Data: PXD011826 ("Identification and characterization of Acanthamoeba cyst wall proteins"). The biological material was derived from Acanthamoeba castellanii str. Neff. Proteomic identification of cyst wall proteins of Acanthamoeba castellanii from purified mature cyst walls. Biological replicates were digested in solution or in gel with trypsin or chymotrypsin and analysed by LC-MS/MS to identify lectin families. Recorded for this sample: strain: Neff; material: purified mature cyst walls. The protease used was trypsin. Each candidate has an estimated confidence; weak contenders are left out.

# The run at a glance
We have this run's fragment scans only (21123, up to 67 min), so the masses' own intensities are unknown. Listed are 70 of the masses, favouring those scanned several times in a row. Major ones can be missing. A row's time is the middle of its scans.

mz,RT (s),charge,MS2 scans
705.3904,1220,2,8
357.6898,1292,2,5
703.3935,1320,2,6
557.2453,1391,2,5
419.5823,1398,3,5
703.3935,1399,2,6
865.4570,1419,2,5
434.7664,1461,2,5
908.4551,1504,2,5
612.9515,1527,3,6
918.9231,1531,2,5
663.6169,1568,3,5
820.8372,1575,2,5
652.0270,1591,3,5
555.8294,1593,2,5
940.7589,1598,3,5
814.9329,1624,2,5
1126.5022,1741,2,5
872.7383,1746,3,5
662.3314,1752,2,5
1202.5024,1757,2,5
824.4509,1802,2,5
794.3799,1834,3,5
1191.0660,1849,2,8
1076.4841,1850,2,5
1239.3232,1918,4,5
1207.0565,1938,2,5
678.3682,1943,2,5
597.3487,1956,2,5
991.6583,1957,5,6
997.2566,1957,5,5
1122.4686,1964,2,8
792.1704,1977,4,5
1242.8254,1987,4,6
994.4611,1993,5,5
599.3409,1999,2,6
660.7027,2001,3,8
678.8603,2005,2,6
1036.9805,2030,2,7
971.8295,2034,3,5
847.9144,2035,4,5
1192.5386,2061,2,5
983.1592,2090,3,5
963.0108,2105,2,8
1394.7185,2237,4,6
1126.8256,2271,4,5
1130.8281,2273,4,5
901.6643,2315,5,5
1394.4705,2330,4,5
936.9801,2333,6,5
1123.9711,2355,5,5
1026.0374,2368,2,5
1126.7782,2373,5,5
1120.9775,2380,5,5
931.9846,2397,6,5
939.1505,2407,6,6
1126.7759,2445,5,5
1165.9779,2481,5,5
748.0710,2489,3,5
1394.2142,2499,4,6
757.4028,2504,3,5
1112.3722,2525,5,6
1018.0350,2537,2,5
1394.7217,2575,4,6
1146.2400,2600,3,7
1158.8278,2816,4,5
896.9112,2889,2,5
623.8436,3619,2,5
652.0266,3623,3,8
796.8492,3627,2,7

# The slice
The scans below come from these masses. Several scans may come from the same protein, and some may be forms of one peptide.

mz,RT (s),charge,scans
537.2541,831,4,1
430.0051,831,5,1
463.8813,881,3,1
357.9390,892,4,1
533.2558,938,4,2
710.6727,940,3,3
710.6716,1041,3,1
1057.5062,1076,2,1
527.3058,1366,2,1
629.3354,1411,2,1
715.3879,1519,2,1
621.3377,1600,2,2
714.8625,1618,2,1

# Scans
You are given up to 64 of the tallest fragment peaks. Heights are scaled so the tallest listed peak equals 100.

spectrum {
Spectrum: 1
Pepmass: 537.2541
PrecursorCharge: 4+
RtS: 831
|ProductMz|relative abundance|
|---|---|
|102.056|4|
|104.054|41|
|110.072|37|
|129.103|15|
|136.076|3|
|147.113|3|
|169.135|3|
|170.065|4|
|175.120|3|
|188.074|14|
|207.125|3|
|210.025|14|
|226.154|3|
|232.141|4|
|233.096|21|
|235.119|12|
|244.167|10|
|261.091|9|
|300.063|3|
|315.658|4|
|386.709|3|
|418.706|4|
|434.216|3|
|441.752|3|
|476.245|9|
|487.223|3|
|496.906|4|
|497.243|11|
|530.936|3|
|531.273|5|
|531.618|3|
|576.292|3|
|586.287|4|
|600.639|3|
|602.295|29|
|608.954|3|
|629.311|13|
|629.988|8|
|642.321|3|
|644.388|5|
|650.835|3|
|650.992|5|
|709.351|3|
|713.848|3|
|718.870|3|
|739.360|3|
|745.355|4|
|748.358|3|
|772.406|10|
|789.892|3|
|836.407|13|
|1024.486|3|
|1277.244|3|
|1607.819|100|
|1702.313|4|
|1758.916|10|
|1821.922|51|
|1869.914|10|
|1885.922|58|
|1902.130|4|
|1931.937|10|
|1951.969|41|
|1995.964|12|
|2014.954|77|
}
Sequence: MESNRPLM(+15.99)PTHPHPNM(+15.99)PK (90%)
What each peak is: 2014.954 y17+; 1885.922 y16+; 1821.922 y16-CH4SO+; 104.054 M immonium; 110.072 H immonium; 602.295 y5+; 233.096 a2+; 129.103 y1-H2O+; 836.407 y7+; 629.311 y16+++; 235.119 int HP; 772.406 y7-CH4SO+; 244.167 y2+; 261.091 b2+; 102.056 E immonium; 418.706 y7++; 586.287 y10++; 147.113 y1+; 739.360 y6+; 487.223 int ESNR; 207.125 int HP-CO; 386.709 y7-CH4SO++; 226.154 y2-H2O+

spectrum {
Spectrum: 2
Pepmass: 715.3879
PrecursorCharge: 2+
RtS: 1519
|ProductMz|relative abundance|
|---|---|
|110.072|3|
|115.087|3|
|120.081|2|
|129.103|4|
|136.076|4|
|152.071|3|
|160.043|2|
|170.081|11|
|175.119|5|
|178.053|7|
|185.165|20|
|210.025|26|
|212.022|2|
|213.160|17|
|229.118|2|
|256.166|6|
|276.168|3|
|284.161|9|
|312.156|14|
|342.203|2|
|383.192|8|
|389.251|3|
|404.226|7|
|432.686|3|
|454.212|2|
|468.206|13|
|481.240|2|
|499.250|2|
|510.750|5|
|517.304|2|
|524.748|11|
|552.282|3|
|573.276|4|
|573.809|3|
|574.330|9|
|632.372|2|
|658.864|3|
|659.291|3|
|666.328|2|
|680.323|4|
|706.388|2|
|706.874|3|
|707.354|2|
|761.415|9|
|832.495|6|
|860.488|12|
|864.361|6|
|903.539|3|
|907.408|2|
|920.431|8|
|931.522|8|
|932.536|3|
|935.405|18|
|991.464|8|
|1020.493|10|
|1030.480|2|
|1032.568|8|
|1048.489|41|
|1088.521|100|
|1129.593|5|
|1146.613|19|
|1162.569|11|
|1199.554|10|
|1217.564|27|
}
Sequence: (+42.01)-AGINTAVEKDITR (99%)
What each peak is: 1146.613 y10+; 860.488 y7+; 284.161 b3+; 761.415 y6+; 1032.568 y9+; 931.522 y8+; 256.166 a3+; 175.119 y1+; 1129.593 y10-NH3+; 573.809 y10++; 552.282 b6-H2O+; 389.251 y3+; 706.874 p-NH3++; 276.168 y2+; 658.864 y12++; 706.388 p-H2O++; 499.250 b5+; 632.372 y5+; 481.240 b5-H2O+

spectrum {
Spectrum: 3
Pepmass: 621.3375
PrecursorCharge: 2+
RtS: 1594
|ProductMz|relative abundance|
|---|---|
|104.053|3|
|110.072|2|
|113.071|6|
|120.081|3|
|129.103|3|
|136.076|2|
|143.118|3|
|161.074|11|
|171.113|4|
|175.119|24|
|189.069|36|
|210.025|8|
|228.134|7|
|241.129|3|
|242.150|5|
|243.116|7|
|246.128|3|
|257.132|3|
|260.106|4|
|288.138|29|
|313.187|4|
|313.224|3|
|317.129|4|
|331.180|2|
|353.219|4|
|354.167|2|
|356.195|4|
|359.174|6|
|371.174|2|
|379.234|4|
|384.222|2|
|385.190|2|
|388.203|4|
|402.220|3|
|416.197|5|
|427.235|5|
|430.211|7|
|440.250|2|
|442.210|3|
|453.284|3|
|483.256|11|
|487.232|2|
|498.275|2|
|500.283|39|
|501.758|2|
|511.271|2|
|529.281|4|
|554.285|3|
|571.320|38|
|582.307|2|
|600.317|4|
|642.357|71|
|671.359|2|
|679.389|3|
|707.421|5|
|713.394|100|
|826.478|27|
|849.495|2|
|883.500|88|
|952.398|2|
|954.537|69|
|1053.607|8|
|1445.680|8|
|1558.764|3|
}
Sequence: GMVAGLAAAPLDR (99%)
What each peak is: 713.394 y7+; 883.500 y9+; 642.357 y6+; 954.537 y10+; 500.283 y4+; 571.320 y5+; 189.069 b2+; 288.138 b3+; 826.478 y8+; 175.119 y1+; 161.074 a2+; 483.256 y4-NH3+; 1053.607 y11+; 228.134 int VAG; 359.174 b4+; 416.197 b5+; 242.150 int AGL; 171.113 int VA; 529.281 b6+; 313.187 int AGLA; 600.317 b7+; 388.203 a5+; 353.219 int AAPL; 143.118 int VA-CO; 104.053 M immonium; 331.180 a4+; 511.271 b6-H2O+; 582.307 b7-H2O+; 671.359 b8+

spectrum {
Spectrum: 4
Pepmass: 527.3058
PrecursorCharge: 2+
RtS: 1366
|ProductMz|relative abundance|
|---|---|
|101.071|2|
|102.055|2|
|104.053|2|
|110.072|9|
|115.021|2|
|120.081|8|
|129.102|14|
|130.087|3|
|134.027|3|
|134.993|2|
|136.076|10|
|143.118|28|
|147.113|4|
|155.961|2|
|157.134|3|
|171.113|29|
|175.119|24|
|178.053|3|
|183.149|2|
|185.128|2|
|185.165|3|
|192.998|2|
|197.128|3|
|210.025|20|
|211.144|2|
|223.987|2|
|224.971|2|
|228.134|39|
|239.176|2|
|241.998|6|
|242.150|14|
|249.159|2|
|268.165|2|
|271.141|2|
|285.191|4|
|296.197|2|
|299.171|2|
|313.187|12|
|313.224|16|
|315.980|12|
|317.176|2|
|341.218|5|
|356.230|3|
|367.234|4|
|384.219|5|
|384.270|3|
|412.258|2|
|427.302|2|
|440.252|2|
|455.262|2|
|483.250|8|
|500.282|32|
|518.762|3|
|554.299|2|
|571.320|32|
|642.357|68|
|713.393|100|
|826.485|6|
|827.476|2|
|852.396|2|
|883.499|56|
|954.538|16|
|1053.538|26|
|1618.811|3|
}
Compared with scan 3, the neutral mass is about 188.06 Da lighter. The peaks in common include that scan's y1+, y4+, y5+, y6+, y7+, y8+, y9+ and y10+. Shifted by that mass: that scan's b4+ to 171.113 (b2+ here), b5+ to 228.134 (b3+ here), b6+ to 341.218 (b4+ here), b7+ to 412.258 (b5+ here).
Sequence: VAGLAAAPLDR (99%)
What each peak is: 713.393 y7+; 642.357 y6+; 883.499 y9+; 228.134 b3+; 571.320 y5+; 500.282 y4+; 171.113 b2+; 143.118 a2+; 175.119 y1+; 313.224 a4+; 954.538 y10+; 242.150 int AGL; 313.187 int AGLA; 826.485 y8+; 341.218 b4+; 157.134 int LA-CO; 185.128 int LA; 183.149 int PL-CO; 211.144 int PL; 412.258 b5+

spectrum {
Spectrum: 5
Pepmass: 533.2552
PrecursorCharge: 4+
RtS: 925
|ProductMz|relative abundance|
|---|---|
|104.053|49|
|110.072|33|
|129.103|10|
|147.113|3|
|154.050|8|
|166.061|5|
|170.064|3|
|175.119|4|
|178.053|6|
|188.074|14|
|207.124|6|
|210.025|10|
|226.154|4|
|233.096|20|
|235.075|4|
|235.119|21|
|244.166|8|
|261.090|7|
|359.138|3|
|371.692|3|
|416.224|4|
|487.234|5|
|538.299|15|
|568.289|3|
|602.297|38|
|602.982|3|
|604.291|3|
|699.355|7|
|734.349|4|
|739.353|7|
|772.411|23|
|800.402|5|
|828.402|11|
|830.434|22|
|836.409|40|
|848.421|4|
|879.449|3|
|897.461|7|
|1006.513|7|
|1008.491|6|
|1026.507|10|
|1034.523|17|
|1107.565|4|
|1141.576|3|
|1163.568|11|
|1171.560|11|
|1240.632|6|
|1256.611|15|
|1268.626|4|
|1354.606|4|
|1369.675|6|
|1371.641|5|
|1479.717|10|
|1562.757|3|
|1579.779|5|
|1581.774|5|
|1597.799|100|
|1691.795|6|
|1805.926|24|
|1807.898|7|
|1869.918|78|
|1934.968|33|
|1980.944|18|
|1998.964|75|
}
Against scan 1, the neutral mass is about 16.00 Da lighter. Recurring here: scan 1's b2+, y1+, y2+, y5+, y6+ and y7+. Moved by the same mass: scan 1's y16+ to 1869.918, y17+ to 1998.964.
Sequence: MESNRPLMPTHPHPNM(+15.99)PK (99%)
What each peak is: 1869.918 y16+; 1998.964 y17+; 104.053 M immonium; 836.409 y7+; 602.297 y5+; 1934.968 y17-CH4SO+; 110.072 H immonium; 1805.926 y16-CH4SO+; 772.411 y7-CH4SO+; 235.119 int HP; 233.096 a2+; 1980.944 y17-H2O+; 538.299 y5-CH4SO+; 1171.560 y10+; 828.402 b7+; 129.103 y1-H2O+; 244.166 y2+; 261.090 b2+; 739.353 y6+; 207.124 int HP-CO; 487.234 y8++; 800.402 a7+; 1107.565 y10-CH4SO+; 226.154 y2-H2O+; 147.113 y1+; 359.138 int PNM(+15.99)

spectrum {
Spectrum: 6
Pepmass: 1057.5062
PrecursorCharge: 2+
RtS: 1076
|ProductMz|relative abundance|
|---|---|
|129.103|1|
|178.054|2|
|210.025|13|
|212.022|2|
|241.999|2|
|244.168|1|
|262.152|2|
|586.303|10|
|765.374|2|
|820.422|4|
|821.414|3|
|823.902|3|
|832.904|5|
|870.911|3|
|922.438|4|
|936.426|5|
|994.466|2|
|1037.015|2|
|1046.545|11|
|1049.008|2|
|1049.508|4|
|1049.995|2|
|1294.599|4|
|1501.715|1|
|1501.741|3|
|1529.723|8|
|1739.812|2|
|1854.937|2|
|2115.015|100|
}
Against scan 5, the neutral mass is about 15.99 Da lighter. Shared peaks include that scan's y2+. Shifted by that mass: scan 5's y5+ to 586.303, y7+ to 820.422.
Sequence: MESNRPLMPTHPHPNMPK (60%)
What each peak is: 586.303 y5+; 1294.599 b11+; 820.422 y7+; 1739.812 b15+; 1049.008 p-NH3++; 244.168 y2+; 129.103 y1-H2O+

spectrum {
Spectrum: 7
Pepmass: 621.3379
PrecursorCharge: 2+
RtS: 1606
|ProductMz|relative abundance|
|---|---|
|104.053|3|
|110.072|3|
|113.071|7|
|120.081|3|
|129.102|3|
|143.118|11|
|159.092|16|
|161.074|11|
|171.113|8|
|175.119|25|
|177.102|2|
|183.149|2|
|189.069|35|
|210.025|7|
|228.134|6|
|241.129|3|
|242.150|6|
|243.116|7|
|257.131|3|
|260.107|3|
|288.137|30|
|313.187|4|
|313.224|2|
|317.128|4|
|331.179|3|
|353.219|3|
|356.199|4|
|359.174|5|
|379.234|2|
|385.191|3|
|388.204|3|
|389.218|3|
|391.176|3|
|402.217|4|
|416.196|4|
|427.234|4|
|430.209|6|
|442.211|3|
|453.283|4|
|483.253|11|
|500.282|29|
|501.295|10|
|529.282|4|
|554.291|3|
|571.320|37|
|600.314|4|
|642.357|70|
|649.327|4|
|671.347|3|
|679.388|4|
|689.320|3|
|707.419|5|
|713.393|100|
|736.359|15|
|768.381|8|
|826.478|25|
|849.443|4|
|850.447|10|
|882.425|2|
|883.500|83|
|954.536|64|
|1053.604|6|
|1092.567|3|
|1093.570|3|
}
The same precursor as scan 3 and at about the same time. Shared peaks include scan 3's y4+, y5+, y6+, y7+, y8+, y9+, y10+ and y11+.
Sequence: GMVAGLAAAPLDR (99%)
What each peak is: 713.393 y7+; 883.500 y9+; 642.357 y6+; 954.536 y10+; 571.320 y5+; 189.069 b2+; 288.137 b3+; 500.282 y4+; 826.478 y8+; 175.119 y1+; 483.253 y4-NH3+; 143.118 int VA-CO; 161.074 a2+; 171.113 int VA; 1053.604 y11+; 242.150 int AGL; 228.134 int VAG; 359.174 b4+; 416.196 b5+; 313.187 int AGLA; 600.314 b7+; 529.282 b6+; 388.204 a5+; 104.053 M immonium; 353.219 int AAPL; 331.179 a4+; 554.291 y5-NH3+

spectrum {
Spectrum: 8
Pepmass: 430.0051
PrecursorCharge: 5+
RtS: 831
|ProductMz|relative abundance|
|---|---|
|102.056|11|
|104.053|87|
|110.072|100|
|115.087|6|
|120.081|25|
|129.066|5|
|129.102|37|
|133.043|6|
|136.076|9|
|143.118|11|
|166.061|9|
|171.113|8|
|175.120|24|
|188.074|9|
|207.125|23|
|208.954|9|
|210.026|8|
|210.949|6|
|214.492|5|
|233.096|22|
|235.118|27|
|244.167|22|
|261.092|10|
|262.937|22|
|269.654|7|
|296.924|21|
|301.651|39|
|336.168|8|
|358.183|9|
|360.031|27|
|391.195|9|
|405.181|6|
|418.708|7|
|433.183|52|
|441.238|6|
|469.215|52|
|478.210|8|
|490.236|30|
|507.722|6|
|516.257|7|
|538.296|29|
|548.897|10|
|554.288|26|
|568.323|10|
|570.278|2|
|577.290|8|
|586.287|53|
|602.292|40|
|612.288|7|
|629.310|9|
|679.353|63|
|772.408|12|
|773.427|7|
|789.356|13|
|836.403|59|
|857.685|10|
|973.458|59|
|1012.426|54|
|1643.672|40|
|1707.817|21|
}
The same neutral mass as scan 1, in a different charge state and at about the same time. Shared peaks include scan 1's b2+, y2+, y5+, y7+, y7++, y10++ and y16+++.
Sequence: MESNRPLM(+15.99)PTHPHPNM(+15.99)PK (80%); else M(+15.99)ESNRPLMPTHPHPNM(+15.99)PK (10%)
Localization is not certain.
What each peak is for the leading candidate: 110.072 H immonium; 104.053 M immonium; 973.458 y8+; 836.403 y7+; 586.287 y10++; 602.292 y5+; 301.651 y5++; 129.102 y1-H2O+; 538.296 y5-CH4SO+; 554.288 y10-CH4SO++; 244.167 y2+; 233.096 a2+; 772.408 y7-CH4SO+; 102.056 E immonium; 261.092 b2+; 358.183 int SNR; 629.310 y16+++; 391.195 y3+; 336.168 int PTH; 577.290 y10-H2O++; 269.654 y5-CH4SO++; 418.708 y7++; 570.278 int PTHPH

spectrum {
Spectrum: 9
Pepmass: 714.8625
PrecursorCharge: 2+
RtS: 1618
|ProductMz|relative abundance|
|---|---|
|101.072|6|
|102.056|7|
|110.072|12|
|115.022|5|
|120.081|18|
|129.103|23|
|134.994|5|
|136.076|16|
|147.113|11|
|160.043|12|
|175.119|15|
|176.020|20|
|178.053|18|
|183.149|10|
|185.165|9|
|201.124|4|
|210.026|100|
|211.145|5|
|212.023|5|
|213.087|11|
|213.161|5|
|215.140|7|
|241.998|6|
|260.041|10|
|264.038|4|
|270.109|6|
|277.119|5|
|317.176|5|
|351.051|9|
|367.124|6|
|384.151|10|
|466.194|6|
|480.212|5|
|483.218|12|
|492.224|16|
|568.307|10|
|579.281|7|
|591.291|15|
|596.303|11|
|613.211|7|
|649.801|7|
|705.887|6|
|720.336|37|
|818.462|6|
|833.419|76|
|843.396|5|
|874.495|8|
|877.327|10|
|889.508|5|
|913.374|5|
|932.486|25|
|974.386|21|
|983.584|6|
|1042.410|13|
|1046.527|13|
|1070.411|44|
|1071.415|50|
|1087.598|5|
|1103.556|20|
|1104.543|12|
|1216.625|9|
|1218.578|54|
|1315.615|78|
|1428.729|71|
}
Sequence: LPDGNVIEVGMER (99%)
What each peak is: 1315.615 y12+; 833.419 y7+; 1218.578 y11+; 720.336 y6+; 932.486 y8+; 1103.556 y10+; 492.224 y4+; 175.119 y1+; 591.291 y5+; 1046.527 y9+; 483.218 int PDGNV; 596.303 b6+; 183.149 a2+; 568.307 a6+; 384.151 int PDGN; 102.056 E immonium; 579.281 b6-NH3+; 649.801 y12-NH3++; 270.109 int PDG; 211.145 b2+; 480.212 b5-NH3+

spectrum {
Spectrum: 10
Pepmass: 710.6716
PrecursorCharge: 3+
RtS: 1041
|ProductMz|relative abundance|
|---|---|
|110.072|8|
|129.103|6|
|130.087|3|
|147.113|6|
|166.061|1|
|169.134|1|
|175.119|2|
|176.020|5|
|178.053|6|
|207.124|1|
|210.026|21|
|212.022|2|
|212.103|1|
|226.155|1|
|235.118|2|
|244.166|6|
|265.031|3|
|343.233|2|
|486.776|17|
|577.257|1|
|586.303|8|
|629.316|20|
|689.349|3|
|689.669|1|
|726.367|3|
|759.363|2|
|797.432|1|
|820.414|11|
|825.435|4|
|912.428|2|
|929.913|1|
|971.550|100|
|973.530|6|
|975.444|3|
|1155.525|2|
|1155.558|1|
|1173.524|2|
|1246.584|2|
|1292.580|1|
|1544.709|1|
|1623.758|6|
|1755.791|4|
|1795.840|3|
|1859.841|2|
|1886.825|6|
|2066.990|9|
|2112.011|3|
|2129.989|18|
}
Relative to scan 1, the neutral mass is about 15.99 Da lighter. Recurring here: scan 1's y1+ and y2+. Shifted by that mass: scan 1's y5+ to 586.303, y7+ to 820.414.
Sequence: MESNRPLM(+15.99)PTHPHPNMPK (50%); else M(+15.99)ESNRPLMPTHPHPNMPK (40%)
Localization is not certain.
What each peak is for the leading candidate: 820.414 y7+; 586.303 y5+; 110.072 H immonium; 1623.758 b14-H2O+; 1886.825 b16+; 129.103 y1-H2O+; 147.113 y1+; 244.166 y2+; 1755.791 b15+; 975.444 b8+; 130.087 y1-NH3+; 1173.524 b10+; 1155.525 b10-H2O+; 1292.580 b11-H2O+; 1155.558 y10+; 1544.709 b13+; 577.257 int PHPNM; 226.155 y2-H2O+

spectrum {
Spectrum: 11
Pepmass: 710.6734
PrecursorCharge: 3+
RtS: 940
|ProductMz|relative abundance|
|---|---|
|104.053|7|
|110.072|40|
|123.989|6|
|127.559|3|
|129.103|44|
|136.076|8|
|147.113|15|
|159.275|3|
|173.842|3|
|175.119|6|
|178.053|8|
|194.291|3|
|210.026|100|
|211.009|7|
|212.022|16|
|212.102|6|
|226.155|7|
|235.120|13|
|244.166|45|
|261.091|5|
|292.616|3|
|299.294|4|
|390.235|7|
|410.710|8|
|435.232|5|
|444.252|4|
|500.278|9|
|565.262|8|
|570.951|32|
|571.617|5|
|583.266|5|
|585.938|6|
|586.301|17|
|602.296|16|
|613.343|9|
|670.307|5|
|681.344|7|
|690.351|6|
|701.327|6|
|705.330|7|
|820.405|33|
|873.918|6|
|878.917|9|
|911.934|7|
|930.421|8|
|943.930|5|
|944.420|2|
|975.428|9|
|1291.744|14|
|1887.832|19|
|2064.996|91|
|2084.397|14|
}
The same neutral mass as scan 5, at another charge and at about the same time. A modification may sit on another residue here, which would move the fragments between the two sites. Recurring here: scan 5's b2+, y1+ and y2+.
Sequence: MESNRPLM(+15.99)PTHPHPNMPK (90%)
What each peak is: 244.166 y2+; 129.103 y1-H2O+; 110.072 H immonium; 820.405 y7+; 586.301 y5+; 147.113 y1+; 975.428 b8+; 410.710 y7++; 104.053 M immonium; 226.155 y2-H2O+; 943.930 b16++; 261.091 b2+

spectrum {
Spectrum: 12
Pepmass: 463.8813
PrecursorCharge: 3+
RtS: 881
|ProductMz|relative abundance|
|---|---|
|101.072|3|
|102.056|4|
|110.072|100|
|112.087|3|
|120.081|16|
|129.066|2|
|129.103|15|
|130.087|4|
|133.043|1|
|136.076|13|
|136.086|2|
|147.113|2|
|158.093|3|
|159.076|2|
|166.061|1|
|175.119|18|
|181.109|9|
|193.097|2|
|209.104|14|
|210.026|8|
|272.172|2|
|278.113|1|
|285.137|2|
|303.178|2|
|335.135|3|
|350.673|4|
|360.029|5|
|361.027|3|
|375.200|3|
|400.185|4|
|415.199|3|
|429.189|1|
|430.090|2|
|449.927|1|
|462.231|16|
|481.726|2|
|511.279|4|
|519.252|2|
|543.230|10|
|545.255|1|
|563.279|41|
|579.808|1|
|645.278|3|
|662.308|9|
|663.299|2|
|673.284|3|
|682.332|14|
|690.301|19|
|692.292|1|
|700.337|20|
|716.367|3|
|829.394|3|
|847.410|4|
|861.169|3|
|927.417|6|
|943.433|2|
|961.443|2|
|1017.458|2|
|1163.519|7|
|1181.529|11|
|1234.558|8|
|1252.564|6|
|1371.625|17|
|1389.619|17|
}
Sequence: HAGYNFHTSAER (99%)
What each peak is: 110.072 H immonium; 563.279 y5+; 700.337 y6+; 690.301 b6+; 175.119 y1+; 462.231 y4+; 120.081 F immonium; 209.104 b2+; 682.332 y6-H2O+; 136.076 Y immonium; 1181.529 y10+; 543.230 b5+; 181.109 a2+; 662.308 a6+; 1234.558 y11-H2O+; 1163.519 y10-H2O+; 1252.564 y11+; 102.056 E immonium; 350.673 y6++; 847.410 y7+; 829.394 y7-H2O+; 158.093 y1-NH3+; 335.135 int GYN; 415.199 y7-H2O++; 375.200 y3+; 112.087 R-NH3 immonium; 101.072 int AG-CO; 129.066 int AG; 943.433 y8-H2O+; 285.137 int FH; 159.076 int SA; 961.443 y8+; 429.189 b4+; 278.113 int YN

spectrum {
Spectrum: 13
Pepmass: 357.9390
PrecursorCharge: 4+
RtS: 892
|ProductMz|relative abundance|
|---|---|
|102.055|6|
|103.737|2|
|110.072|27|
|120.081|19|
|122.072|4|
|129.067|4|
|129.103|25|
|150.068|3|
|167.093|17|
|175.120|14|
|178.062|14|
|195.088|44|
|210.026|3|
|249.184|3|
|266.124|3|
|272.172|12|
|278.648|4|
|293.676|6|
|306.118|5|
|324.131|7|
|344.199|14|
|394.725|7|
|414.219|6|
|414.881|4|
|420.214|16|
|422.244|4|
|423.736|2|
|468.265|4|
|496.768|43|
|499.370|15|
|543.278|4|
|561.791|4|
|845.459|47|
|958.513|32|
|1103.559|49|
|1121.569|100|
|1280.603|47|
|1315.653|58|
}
Sequence: IGHEFGTTTGRPR (99%)
What each peak is: 1121.569 y10+; 1315.653 y12+; 1103.559 y10-H2O+; 845.459 y8+; 195.088 int GH; 496.768 y9++; 110.072 H immonium; 120.081 F immonium; 167.093 int GH-CO; 420.214 y11+++; 175.120 y1+; 344.199 y6++; 272.172 y2+; 324.131 int GHE; 394.725 y7++; 293.676 y5++; 102.055 E immonium; 306.118 int GHE-H2O; 468.265 y4-NH3+

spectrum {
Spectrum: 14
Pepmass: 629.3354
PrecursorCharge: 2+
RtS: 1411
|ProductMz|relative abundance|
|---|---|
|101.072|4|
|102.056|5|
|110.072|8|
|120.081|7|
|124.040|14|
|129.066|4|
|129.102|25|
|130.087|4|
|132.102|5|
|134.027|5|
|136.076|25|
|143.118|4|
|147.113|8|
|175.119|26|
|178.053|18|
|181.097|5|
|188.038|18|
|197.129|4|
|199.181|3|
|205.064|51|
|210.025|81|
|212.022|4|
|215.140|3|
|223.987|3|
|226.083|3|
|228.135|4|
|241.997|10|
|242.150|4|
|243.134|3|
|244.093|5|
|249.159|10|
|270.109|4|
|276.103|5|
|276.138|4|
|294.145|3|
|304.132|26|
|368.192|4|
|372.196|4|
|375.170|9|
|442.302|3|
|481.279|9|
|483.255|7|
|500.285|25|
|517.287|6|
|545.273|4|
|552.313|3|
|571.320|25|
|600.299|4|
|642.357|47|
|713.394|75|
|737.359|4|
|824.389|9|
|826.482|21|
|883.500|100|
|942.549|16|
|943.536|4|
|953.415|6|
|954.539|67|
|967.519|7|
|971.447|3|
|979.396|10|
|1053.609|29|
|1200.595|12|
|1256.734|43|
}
Relative to scan 7, this peptide measures about 16.00 Da heavier. The peaks in common include that scan's y4+, y5+, y6+, y7+, y8+, y9+, y10+ and y11+. Shifted by that mass: that scan's b2+ to 205.064, b3+ to 304.132, b4+ to 375.170, b6+ to 545.273.
Sequence: GM(+15.99)VAGLAAAPLDR (99%)
What each peak is: 883.500 y9+; 713.394 y7+; 954.539 y10+; 205.064 b2+; 642.357 y6+; 1053.609 y11+; 304.132 b3+; 175.119 y1+; 500.285 y4+; 571.320 y5+; 826.482 y8+; 481.279 b6-CH4SO+; 375.170 b4+; 483.255 y4-NH3+; 101.072 int AG-CO; 129.066 int AG; 545.273 b6+; 228.135 int VAG; 368.192 b5-CH4SO+; 276.138 a3+; 242.150 int AGL; 552.313 b7-CH4SO+

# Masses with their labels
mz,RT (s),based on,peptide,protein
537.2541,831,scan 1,MESNRPLM(+15.99)PTHPHPNM(+15.99)PK,Hemerythrin hhe cation binding subfamily protein (L8HFD2)
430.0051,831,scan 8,MESNRPLM(+15.99)PTHPHPNM(+15.99)PK (site uncertain),Hemerythrin hhe cation binding subfamily protein (L8HFD2)
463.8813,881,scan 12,HAGYNFHTSAER,"Centractin, putative (L8HDV5)"
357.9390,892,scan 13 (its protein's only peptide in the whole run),IGHEFGTTTGRPR,Adenylosuccinate synthetase (L8H841) (rests on one peptide)
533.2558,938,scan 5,MESNRPLMPTHPHPNM(+15.99)PK,Hemerythrin hhe cation binding subfamily protein (L8HFD2)
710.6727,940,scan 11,MESNRPLM(+15.99)PTHPHPNMPK,Hemerythrin hhe cation binding subfamily protein (L8HFD2)
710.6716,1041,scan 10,MESNRPLM(+15.99)PTHPHPNMPK (site uncertain),Hemerythrin hhe cation binding subfamily protein (L8HFD2)
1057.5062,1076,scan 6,MESNRPLMPTHPHPNMPK (uncertain),"Hemerythrin hhe cation binding subfamily protein (L8HFD2), if the peptide is right"
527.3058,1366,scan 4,VAGLAAAPLDR,Hemerythrin hhe cation binding subfamily protein (L8HFD2)
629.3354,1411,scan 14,GM(+15.99)VAGLAAAPLDR,Hemerythrin hhe cation binding subfamily protein (L8HFD2)
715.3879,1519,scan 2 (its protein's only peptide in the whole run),(+42.01)-AGINTAVEKDITR,RuvB-like helicase (L8GL93) (rests on one peptide)
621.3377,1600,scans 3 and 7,GMVAGLAAAPLDR,Hemerythrin hhe cation binding subfamily protein (L8HFD2)
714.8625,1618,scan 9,LPDGNVIEVGMER,"Centractin, putative (L8HDV5)"

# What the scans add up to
- Scans 1, 3, 4, 5, 7, 8, 10, 11 and 14: 3 peptides of Hemerythrin hhe cation binding subfamily protein (ACA1_272250, L8HFD2). These scans cover residues 141-158 and 163-175 of its 187 residues. Scan 6 may belong here too.
- Scans 9 and 12: 2 peptides of Centractin, putative (ACA1_036330, L8HDV5). These scans cover residues 197-208 and 247-259 of its 381 residues.